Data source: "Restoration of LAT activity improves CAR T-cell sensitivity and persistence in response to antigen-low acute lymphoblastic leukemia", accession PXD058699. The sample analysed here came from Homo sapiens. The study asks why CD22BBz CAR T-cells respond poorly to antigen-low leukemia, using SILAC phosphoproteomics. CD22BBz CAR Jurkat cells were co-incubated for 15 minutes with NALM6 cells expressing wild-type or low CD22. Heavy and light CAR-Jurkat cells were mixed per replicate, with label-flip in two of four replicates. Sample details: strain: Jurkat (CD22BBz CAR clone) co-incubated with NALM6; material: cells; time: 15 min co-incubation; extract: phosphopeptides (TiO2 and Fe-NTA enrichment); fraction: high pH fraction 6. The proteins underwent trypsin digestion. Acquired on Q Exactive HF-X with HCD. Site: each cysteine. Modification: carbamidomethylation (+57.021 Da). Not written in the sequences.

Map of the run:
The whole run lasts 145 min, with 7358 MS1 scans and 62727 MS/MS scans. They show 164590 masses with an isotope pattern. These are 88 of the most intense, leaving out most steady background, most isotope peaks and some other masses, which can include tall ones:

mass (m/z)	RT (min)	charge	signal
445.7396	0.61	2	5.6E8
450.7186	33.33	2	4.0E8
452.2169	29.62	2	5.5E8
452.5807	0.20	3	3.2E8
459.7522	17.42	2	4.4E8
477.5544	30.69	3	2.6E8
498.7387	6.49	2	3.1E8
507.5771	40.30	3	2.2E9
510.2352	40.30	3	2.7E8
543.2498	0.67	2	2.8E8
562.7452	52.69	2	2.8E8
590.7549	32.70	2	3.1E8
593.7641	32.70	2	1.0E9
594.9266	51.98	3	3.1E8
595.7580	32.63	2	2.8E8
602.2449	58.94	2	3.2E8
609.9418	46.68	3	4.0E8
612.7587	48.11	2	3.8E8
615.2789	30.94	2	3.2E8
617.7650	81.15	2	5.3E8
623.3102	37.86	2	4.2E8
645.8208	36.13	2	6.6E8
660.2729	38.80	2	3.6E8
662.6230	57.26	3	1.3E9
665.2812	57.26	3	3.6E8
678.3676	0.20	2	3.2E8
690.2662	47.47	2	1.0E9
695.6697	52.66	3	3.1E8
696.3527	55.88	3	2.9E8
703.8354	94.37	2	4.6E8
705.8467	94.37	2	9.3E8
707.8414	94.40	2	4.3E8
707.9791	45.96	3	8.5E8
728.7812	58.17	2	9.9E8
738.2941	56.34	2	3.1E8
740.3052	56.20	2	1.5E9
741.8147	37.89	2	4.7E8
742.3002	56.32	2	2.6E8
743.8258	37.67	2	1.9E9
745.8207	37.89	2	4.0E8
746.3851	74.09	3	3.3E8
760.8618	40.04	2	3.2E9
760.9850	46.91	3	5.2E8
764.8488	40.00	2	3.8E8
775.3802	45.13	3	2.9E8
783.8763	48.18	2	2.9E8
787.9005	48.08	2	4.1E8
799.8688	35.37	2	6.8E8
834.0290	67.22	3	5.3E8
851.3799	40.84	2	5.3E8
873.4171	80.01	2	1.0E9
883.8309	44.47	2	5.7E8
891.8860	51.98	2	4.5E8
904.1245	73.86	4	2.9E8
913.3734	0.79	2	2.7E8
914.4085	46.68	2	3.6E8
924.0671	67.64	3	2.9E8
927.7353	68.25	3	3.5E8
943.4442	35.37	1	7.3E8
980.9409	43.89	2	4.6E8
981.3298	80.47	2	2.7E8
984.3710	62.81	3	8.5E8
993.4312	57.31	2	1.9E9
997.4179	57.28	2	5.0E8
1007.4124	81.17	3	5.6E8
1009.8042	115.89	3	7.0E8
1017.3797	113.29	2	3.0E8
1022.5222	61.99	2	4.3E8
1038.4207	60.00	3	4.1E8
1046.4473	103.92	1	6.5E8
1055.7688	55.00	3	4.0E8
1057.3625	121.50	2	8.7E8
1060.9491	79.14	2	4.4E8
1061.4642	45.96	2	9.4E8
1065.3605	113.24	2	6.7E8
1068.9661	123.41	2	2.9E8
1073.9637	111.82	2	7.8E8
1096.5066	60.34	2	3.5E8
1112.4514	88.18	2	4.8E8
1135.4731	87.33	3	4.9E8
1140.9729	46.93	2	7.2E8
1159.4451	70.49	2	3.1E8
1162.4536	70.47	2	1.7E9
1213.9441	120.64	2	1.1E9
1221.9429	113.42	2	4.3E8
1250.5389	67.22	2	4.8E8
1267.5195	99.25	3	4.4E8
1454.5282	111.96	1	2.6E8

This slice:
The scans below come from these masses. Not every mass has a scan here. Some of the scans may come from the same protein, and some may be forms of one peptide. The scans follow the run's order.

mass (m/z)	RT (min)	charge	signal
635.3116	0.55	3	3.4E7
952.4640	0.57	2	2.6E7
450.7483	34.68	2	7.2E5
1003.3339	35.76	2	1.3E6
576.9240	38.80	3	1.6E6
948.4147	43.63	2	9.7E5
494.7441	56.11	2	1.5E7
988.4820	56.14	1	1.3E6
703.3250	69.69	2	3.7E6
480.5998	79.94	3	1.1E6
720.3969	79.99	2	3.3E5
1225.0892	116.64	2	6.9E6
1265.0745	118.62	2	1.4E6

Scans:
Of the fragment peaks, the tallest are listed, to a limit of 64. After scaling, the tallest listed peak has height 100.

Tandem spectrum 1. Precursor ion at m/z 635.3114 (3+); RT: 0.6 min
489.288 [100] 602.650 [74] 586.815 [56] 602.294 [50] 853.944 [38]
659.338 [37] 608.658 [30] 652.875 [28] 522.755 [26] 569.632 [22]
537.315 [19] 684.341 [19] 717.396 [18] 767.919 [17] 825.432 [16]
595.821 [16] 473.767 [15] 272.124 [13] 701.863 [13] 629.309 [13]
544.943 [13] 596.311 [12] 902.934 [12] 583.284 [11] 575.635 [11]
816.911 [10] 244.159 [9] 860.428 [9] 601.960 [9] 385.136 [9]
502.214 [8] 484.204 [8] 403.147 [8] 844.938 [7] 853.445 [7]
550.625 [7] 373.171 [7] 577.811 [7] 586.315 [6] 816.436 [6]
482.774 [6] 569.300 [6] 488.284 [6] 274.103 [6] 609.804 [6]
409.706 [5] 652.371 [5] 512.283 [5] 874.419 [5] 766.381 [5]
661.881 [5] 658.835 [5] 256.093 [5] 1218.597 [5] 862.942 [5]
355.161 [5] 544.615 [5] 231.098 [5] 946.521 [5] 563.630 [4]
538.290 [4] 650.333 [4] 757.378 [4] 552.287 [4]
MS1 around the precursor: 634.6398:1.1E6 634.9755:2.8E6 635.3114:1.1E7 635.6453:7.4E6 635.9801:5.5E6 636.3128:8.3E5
Peak identities:
  489.288 y4
  409.706 y6^2
  522.755 y8^2
  701.863 y11^2
  766.381 y12^2
  816.911 y13^2
  544.943 y13^3
  874.419 y14^2
  583.284 y14^3
  902.934 y15^2
  602.294 y15^3
  272.124 b3
  373.171 b4
  502.214 b5
  860.428 b8
  946.521 y8-H3PO4
  473.767 y8-H3PO4^2
  538.290 y9-H3PO4^2
  586.815 y10-H3PO4^2
  652.875 y11-H3PO4^2
  717.396 y12-H3PO4^2
  757.378 y12-H2O^2
  767.919 y13-H3PO4^2
  825.432 y14-H3PO4^2
  853.944 y15-H3PO4^2
  355.161 b4-H2O
  484.204 b5-H2O
  659.338 b12-H3PO4^2
  602.650 parent-H3PO4^3
  629.309 parent-H2O^3
  231.098 int. TE
  256.093 int. GDT-H2O
  274.103 int. GDT
  403.147 int. GDTE
Call: VGDTEK(+4)PEPER(+6)S(ph)PPNR(+6)
ID confidence: very high, 99%
Protein: Splicing factor C9orf78 (C9orf78, Q9NZ63)

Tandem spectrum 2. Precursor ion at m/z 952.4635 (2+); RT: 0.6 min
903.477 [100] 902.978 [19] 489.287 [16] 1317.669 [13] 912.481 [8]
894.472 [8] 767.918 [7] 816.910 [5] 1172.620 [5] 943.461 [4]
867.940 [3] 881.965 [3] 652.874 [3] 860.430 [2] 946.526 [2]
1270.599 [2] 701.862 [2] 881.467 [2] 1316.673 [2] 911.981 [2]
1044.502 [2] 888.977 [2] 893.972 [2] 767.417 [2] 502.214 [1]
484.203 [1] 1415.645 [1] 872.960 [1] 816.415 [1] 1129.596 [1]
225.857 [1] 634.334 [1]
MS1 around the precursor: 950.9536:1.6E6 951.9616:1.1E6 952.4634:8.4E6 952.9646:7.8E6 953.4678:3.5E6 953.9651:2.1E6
The same neutral mass as scan 1, in a different charge state and at about the same time. Shared peaks include that scan's b5, b8, y4, y11^2 and y13^2.
Peak identities:
  489.287 y4
  1044.502 y8
  1270.599 y10
  701.862 y11^2
  816.910 y13^2
  502.214 b5
  634.334 b6
  860.430 b8
  1415.645 b12
  946.526 y8-H3PO4
  1172.620 y10-H3PO4
  652.874 y11-H3PO4^2
  767.918 y13-H3PO4^2
  484.203 b5-H2O
  1317.669 b12-H3PO4
  903.477 parent-H3PO4^2
  943.461 parent-H2O^2
Call: VGDTEK(+4)PEPER(+6)S(ph)PPNR(+6)
ID confidence: moderate, 80%
Protein: Splicing factor C9orf78 (C9orf78, Q9NZ63), if the peptide is right

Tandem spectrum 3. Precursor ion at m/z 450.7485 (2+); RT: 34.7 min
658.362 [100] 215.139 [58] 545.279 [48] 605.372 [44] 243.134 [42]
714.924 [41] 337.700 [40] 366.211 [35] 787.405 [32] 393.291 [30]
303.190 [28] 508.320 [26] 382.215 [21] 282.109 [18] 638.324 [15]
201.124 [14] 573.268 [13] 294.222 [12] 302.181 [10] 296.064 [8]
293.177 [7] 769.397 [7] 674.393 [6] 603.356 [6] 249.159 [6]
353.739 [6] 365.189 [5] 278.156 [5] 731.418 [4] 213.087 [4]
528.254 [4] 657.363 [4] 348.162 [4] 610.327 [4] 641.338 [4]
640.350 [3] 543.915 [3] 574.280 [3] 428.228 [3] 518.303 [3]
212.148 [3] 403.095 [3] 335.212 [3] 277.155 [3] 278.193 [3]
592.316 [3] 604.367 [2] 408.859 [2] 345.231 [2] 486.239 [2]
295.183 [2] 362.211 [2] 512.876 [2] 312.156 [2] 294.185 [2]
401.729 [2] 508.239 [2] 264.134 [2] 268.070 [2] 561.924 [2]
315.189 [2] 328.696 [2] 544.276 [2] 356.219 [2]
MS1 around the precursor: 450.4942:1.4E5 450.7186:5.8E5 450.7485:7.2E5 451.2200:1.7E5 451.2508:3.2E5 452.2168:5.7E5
Peak identities:
  295.183 y2
  382.215 y3
  545.279 y4
  658.362 y5
  787.405 y6
  243.134 b2
  356.219 b3
  278.156 y2-NH3
  365.189 y3-NH3
  528.254 y4-NH3
  264.134 y4-H2O^2
  640.350 y5-H2O
  641.338 y5-NH3
  769.397 y6-H2O
  215.139 a2
  249.159 int. LY-CO
  277.155 int. LY
Call: LELYSNR(+6)
ID confidence: very high, 99%
Protein: Transmembrane 9 superfamily member 4 (TM9SF4, Q92544)

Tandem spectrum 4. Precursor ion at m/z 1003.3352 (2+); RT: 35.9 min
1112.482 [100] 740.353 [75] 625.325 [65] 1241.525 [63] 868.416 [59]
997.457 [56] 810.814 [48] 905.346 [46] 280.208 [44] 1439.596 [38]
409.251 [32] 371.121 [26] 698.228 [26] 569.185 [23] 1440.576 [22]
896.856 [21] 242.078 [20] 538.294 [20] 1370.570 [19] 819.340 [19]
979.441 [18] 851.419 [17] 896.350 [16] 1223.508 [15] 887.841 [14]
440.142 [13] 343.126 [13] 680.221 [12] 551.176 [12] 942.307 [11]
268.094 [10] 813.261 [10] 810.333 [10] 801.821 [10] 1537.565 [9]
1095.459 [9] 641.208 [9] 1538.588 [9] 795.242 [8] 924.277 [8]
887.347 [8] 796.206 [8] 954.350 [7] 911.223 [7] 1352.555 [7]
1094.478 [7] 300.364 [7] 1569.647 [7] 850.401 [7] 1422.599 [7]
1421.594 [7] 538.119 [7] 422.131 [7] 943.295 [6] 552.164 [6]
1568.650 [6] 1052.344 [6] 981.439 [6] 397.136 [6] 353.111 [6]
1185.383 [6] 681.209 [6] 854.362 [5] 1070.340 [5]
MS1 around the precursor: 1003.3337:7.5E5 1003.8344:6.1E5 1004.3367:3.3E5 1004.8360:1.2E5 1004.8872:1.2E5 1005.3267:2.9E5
Peak identities:
  280.208 y2
  409.251 y3
  538.294 y4
  625.325 y5
  740.353 y6
  868.416 y7
  997.457 y8
  1112.482 y9
  1241.525 y10
  1370.570 y11
  1537.565 y12
  850.401 y7-H2O
  979.441 y8-H2O
  1094.478 y9-H2O
  1095.459 y9-NH3
  1223.508 y10-H2O
  1352.555 y11-H2O
  1439.596 y12-H3PO4
  242.078 b3-H3PO4
  371.121 b4-H3PO4
  538.119 b5-H3PO4
  796.206 b7-H3PO4
  911.223 b8-H3PO4
  954.350 parent-H3PO4^2
Call: GDS(ph)ES(ph)EEDEQDSEEVR(+6)
ID confidence: very high, 99%
Protein: Splicing factor C9orf78 (C9orf78, Q9NZ63)

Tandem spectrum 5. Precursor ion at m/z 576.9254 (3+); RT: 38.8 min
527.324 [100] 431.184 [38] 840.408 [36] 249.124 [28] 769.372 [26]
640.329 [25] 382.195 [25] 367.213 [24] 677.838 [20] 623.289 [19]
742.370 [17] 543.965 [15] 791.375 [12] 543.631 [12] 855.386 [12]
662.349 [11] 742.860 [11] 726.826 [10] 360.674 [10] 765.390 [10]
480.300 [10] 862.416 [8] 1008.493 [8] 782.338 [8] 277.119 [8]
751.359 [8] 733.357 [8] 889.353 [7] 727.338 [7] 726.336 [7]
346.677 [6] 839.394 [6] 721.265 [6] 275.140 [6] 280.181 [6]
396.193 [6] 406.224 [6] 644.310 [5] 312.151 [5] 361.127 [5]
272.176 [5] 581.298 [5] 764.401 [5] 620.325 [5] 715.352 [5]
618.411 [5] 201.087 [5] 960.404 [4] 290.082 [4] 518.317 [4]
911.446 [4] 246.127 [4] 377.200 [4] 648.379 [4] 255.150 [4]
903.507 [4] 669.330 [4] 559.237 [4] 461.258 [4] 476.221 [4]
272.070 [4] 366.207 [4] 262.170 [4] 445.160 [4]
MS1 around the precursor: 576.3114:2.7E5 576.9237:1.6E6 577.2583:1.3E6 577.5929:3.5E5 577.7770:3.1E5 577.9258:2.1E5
Peak identities:
  280.181 y2
  367.213 y3
  480.300 y4
  640.329 y5
  769.372 y6
  840.408 y7
  911.446 y8
  1008.493 y9
  726.826 y12^2
  277.119 b2
  721.265 b5
  889.353 b7
  262.170 y2-H2O
  751.359 y6-H2O
  620.325 y11-H3PO4^2
  677.838 y12-H3PO4^2
  782.338 y13-H2O^2
  623.289 b5-H3PO4
  312.151 b5-H3PO4^2
  360.674 b6-H3PO4^2
  791.375 b7-H3PO4
  396.193 b7-H3PO4^2
  862.416 b8-H3PO4
  249.124 a2
  201.087 int. AE
  272.070 int. EC-H2O
  290.082 int. EC
Call: FEDR(+6)S(ph)PAAECLSEK(+4)
ID confidence: very high, 99%
Protein: Heat shock protein 75 kDa, mitochondrial (TRAP1, Q12931)

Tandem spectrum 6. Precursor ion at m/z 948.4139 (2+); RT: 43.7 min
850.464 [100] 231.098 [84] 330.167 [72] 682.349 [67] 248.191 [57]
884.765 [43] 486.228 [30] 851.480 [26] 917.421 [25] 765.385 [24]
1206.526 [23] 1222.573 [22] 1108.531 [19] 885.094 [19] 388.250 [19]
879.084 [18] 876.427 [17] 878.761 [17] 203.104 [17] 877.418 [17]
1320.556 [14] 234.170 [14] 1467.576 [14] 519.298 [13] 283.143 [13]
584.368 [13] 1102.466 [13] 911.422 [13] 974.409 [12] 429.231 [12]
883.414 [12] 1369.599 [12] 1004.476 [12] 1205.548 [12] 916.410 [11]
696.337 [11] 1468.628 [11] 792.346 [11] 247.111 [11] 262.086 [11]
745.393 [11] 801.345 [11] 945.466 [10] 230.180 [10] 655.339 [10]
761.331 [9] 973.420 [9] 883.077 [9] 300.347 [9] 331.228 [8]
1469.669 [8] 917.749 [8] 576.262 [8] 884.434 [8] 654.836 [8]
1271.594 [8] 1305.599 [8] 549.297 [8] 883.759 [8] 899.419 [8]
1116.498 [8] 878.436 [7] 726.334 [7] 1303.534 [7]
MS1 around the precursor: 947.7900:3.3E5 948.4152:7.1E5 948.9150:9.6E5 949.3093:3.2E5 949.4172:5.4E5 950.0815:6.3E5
Peak identities:
  248.191 y2
  486.228 y4
  682.349 y6
  1320.556 y11
  231.098 b2
  330.167 b3
  429.231 b4
  230.180 y2-H2O
  331.228 y3-H3PO4
  388.250 y4-H3PO4
  584.368 y6-H3PO4
  765.385 y7-H3PO4
  973.420 y8-H2O
  1108.531 y10-H3PO4
  1222.573 y11-H3PO4
  1303.534 y11-NH3
  1116.498 b10-H3PO4
  203.104 a2
  899.419 parent-H3PO4^2
  916.410 parent-CH4SO^2
  247.111 int. VM(ox)
  262.086 int. M(ox)N
Call: TEVVM(ox)NSQQT(ph)PVGT(ph)PK(+4)
ID confidence: very high, 98%
Protein: Paralemmin-1 (PALM, O75781)

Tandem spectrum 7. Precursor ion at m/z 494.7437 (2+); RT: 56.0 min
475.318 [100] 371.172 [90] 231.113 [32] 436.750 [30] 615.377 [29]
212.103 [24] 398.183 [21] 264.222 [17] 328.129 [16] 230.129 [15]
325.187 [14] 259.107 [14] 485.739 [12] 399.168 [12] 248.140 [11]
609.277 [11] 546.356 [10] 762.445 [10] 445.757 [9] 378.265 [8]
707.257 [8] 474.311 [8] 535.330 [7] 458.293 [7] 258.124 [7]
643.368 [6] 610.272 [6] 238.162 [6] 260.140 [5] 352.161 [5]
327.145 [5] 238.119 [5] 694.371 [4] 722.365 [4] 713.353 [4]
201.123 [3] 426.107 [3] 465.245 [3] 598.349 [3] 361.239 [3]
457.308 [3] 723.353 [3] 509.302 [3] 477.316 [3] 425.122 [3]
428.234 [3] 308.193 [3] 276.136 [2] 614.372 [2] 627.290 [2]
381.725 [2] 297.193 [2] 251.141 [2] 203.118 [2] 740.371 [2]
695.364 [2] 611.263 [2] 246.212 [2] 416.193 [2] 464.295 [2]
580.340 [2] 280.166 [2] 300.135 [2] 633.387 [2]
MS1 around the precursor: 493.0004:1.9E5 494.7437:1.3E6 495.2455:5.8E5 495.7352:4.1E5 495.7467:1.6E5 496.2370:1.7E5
Peak identities:
  264.222 y2
  378.265 y3
  475.318 y4
  238.162 y4^2
  546.356 y5
  713.353 y6
  276.136 b2
  246.212 y2-H2O
  361.239 y3-NH3
  457.308 y4-H2O
  458.293 y4-NH3
  615.377 y6-H3PO4
  308.193 y6-H3PO4^2
  762.445 y7-H3PO4
  381.725 y7-H3PO4^2
  258.124 b2-H2O
  259.107 b2-NH3
  425.122 b3-H2O
  426.107 b3-NH3
  416.193 b4-H3PO4
  627.290 b6-H3PO4
  707.257 b6-H2O
  740.371 b7-H3PO4
  248.140 a2
  445.757 parent-H3PO4^2
  485.739 parent-H2O^2
  212.103 int. PN
  325.187 int. PNL
Call: QFS(ph)APNLK(+4)
ID confidence: very high, 99%
Protein: Isoform 3 of Kinesin-like protein KIF1B (KIF1B, O60333-3)

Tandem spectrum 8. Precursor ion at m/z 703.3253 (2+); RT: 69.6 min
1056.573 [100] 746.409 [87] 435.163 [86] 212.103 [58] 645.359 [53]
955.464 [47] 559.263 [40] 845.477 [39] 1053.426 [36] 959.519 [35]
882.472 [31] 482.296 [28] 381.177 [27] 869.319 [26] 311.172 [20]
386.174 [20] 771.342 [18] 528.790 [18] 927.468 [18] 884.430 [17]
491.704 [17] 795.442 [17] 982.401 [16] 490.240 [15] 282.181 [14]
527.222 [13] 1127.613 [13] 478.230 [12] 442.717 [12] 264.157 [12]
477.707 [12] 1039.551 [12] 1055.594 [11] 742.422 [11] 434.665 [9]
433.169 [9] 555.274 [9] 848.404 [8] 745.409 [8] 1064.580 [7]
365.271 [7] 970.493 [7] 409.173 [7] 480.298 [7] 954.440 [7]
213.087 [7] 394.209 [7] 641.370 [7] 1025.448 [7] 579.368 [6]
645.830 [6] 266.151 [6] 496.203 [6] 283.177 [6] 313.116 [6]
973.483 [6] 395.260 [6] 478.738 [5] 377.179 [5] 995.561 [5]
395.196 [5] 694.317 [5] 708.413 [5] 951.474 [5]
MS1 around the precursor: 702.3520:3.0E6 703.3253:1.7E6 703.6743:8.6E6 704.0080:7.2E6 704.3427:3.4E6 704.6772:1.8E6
Peak identities:
  365.271 y3
  480.298 y4
  579.368 y5
  708.413 y6
  795.442 y7
  882.472 y8
  995.561 y9
  1064.580 y10-H3PO4
  313.116 b3-H3PO4
  694.317 parent-H2O^2
Call: QDS(ph)LSSEVDTLK(+4)
ID confidence: high, 90%
Protein: Golgin subfamily A member 3 (GOLGA3, Q08378)

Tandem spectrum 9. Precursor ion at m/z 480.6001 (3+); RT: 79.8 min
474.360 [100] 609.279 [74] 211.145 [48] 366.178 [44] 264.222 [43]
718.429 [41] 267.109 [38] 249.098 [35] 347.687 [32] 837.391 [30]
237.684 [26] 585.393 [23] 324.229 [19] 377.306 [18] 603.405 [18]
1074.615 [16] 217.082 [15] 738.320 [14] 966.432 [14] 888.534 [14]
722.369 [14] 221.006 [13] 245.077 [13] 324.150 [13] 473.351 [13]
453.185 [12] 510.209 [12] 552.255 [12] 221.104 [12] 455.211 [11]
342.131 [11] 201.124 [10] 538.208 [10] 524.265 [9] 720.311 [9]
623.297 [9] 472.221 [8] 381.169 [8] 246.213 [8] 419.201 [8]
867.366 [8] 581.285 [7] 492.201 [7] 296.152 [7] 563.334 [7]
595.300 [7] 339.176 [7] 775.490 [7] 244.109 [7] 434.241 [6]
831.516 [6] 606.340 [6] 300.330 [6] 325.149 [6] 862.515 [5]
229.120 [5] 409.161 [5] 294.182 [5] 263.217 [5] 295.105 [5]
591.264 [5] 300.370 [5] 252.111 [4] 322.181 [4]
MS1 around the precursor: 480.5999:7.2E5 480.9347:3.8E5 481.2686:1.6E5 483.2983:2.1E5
Peak identities:
  264.222 y2
  377.306 y3
  474.360 y4
  237.684 y4^2
  603.405 y5
  718.429 y6
  831.516 y7
  888.534 y8
  1074.615 y9
  606.340 y10^2
  229.120 b2
  366.178 b3
  552.255 b4
  609.279 b5
  722.369 b6
  837.391 b7
  419.201 b7^2
  966.432 b8
  246.213 y2-H2O
  585.393 y5-H2O
  591.264 b5-H2O
  201.124 a2
  524.265 a4
  581.285 a5
  211.145 int. PL
  217.082 int. DE-CO
  244.109 int. WG
  245.077 int. DE
  249.098 int. EH-H2O
  267.109 int. EH
  324.229 int. PLL
  342.131 int. DEP
  381.169 int. HWG
  455.211 int. LDEP
  472.221 int. WGLD
  510.209 int. EHWG
Call: VEHWGLDEPLLK(+4)
ID confidence: very high, 99%
Protein: HLA class II histocompatibility antigen, DR alpha chain (HLA-DRA, P01903) (or a close relative)

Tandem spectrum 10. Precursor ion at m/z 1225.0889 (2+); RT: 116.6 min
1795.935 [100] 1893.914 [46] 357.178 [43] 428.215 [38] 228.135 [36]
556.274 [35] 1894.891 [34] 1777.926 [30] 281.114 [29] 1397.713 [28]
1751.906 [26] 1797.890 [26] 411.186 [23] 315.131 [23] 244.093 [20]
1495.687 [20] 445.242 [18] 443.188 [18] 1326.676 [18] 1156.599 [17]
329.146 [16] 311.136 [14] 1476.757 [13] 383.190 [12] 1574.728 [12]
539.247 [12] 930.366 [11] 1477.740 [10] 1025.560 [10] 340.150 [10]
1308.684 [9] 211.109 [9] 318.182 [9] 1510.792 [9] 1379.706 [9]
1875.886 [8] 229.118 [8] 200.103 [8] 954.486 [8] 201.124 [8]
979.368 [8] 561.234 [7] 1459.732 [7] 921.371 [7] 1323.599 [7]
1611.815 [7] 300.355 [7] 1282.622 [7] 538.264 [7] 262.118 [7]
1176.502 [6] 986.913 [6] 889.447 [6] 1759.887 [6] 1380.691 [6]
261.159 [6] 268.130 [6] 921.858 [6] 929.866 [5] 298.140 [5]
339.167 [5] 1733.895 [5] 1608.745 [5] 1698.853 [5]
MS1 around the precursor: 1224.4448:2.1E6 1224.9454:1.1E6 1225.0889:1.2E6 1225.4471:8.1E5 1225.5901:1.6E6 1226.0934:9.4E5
Peak identities:
  1025.560 y9
  1156.599 y10
  1323.599 y11
  1495.687 y13
  1893.914 y17
  228.135 b2
  357.178 b3
  428.215 b4
  556.274 b5
  954.486 b9
  1326.676 y12-H3PO4
  1397.713 y13-H3PO4
  1510.792 y14-H3PO4
  1795.935 y17-H3PO4
  1875.886 y17-H2O
  211.109 b2-NH3
  339.167 b3-H2O
  340.150 b3-NH3
  411.186 b4-NH3
  538.264 b5-H2O
  539.247 b5-NH3
  200.103 int. AQ
  201.124 int. SL
  229.118 int. ID
  244.093 int. NE
  311.136 int. EAQ-H2O
  315.131 int. NEA
  329.146 int. EAQ
  443.188 int. NEAQ
Call: LNEAQPSTIATS(ph)MR(+6)DSLIDSLT
ID confidence: high, 95%
Protein: Eukaryotic translation initiation factor 6 (EIF6, P56537)

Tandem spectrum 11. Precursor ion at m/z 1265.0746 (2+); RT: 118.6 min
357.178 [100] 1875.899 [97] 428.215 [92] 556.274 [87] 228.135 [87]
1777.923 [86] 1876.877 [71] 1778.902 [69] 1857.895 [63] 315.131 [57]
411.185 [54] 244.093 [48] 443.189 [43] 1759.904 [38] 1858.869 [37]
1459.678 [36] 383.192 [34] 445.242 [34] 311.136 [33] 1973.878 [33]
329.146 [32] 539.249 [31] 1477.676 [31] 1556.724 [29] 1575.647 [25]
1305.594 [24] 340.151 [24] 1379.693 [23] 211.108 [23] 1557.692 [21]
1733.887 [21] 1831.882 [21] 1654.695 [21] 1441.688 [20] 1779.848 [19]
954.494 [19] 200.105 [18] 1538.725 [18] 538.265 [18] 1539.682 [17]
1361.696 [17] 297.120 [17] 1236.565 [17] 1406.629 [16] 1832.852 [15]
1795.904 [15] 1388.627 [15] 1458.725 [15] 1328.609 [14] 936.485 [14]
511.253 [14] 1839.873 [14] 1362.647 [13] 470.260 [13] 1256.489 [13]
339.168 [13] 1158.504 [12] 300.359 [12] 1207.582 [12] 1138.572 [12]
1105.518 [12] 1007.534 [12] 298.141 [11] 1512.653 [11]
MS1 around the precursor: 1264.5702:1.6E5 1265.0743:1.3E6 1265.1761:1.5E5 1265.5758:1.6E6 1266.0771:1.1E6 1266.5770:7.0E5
Peak identities:
  1105.518 y9
  1236.565 y10
  1575.647 y13
  1973.878 y17
  228.135 b2
  357.178 b3
  428.215 b4
  556.274 b5
  954.494 b9
  1305.594 y11-H3PO4
  1477.676 y13-H3PO4
  1875.899 y17-H3PO4
  211.108 b2-NH3
  339.168 b3-H2O
  340.151 b3-NH3
  411.185 b4-NH3
  538.265 b5-H2O
  539.249 b5-NH3
  936.485 b9-H2O
  200.105 int. AQ
  244.093 int. NE
  297.120 int. NEA-H2O
  311.136 int. EAQ-H2O
  315.131 int. NEA
  329.146 int. EAQ
  443.189 int. NEAQ
  470.260 int. PSTIA
Call: LNEAQPSTIATS(ph)MR(+6)DS(ph)LIDSLT
ID confidence: very low, 30%
Could also be: LNEAQPSTIATS(ph)MR(+6)DSLIDS(ph)LT - very low, 30%; LNEAQPSTIATS(ph)MR(+6)DSLIDSLT(ph) - very low, 20%
Protein: Eukaryotic translation initiation factor 6 (EIF6, P56537), if the peptide is right

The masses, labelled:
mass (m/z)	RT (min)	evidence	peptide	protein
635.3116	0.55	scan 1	VGDTEK(+4)PEPER(+6)S(ph)PPNR(+6)	C9orf78
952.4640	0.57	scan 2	VGDTEK(+4)PEPER(+6)S(ph)PPNR(+6) (uncertain)	C9orf78, if the peptide is right
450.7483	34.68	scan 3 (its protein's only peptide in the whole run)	LELYSNR(+6)	TM9SF4 (rests on one peptide)
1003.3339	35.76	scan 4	GDS(ph)ES(ph)EEDEQDSEEVR(+6)	C9orf78
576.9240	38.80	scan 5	FEDR(+6)S(ph)PAAECLSEK(+4)	TRAP1
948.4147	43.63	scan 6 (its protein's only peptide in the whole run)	TEVVM(ox)NSQQT(ph)PVGT(ph)PK(+4)	PALM (rests on one peptide)
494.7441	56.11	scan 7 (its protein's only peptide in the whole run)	QFS(ph)APNLK(+4)	KIF1B (rests on one peptide)
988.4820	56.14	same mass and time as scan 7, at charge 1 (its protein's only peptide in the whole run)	QFS(ph)APNLK(+4)	KIF1B (rests on one peptide)
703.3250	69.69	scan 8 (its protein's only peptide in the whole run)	QDS(ph)LSSEVDTLK(+4)	GOLGA3 (rests on one peptide)
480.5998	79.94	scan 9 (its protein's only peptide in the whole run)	VEHWGLDEPLLK(+4)	HLA-DRA (or a close relative) (rests on one peptide)
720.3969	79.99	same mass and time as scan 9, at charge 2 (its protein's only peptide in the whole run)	VEHWGLDEPLLK(+4)	HLA-DRA (or a close relative) (rests on one peptide)
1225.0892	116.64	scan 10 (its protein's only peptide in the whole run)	LNEAQPSTIATS(ph)MR(+6)DSLIDSLT	EIF6 (rests on one peptide)
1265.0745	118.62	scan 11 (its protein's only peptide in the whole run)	LNEAQPSTIATS(ph)MR(+6)DS(ph)LIDSLT (only a guess)	EIF6, if the peptide is right (rests on one peptide)

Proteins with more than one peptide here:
- Scans 1 and 4: 2 peptides of Splicing factor C9orf78 (C9orf78, Q9NZ63). These scans cover residues 13-28 and 250-265 of its 289 residues. Scan 2 may belong here too.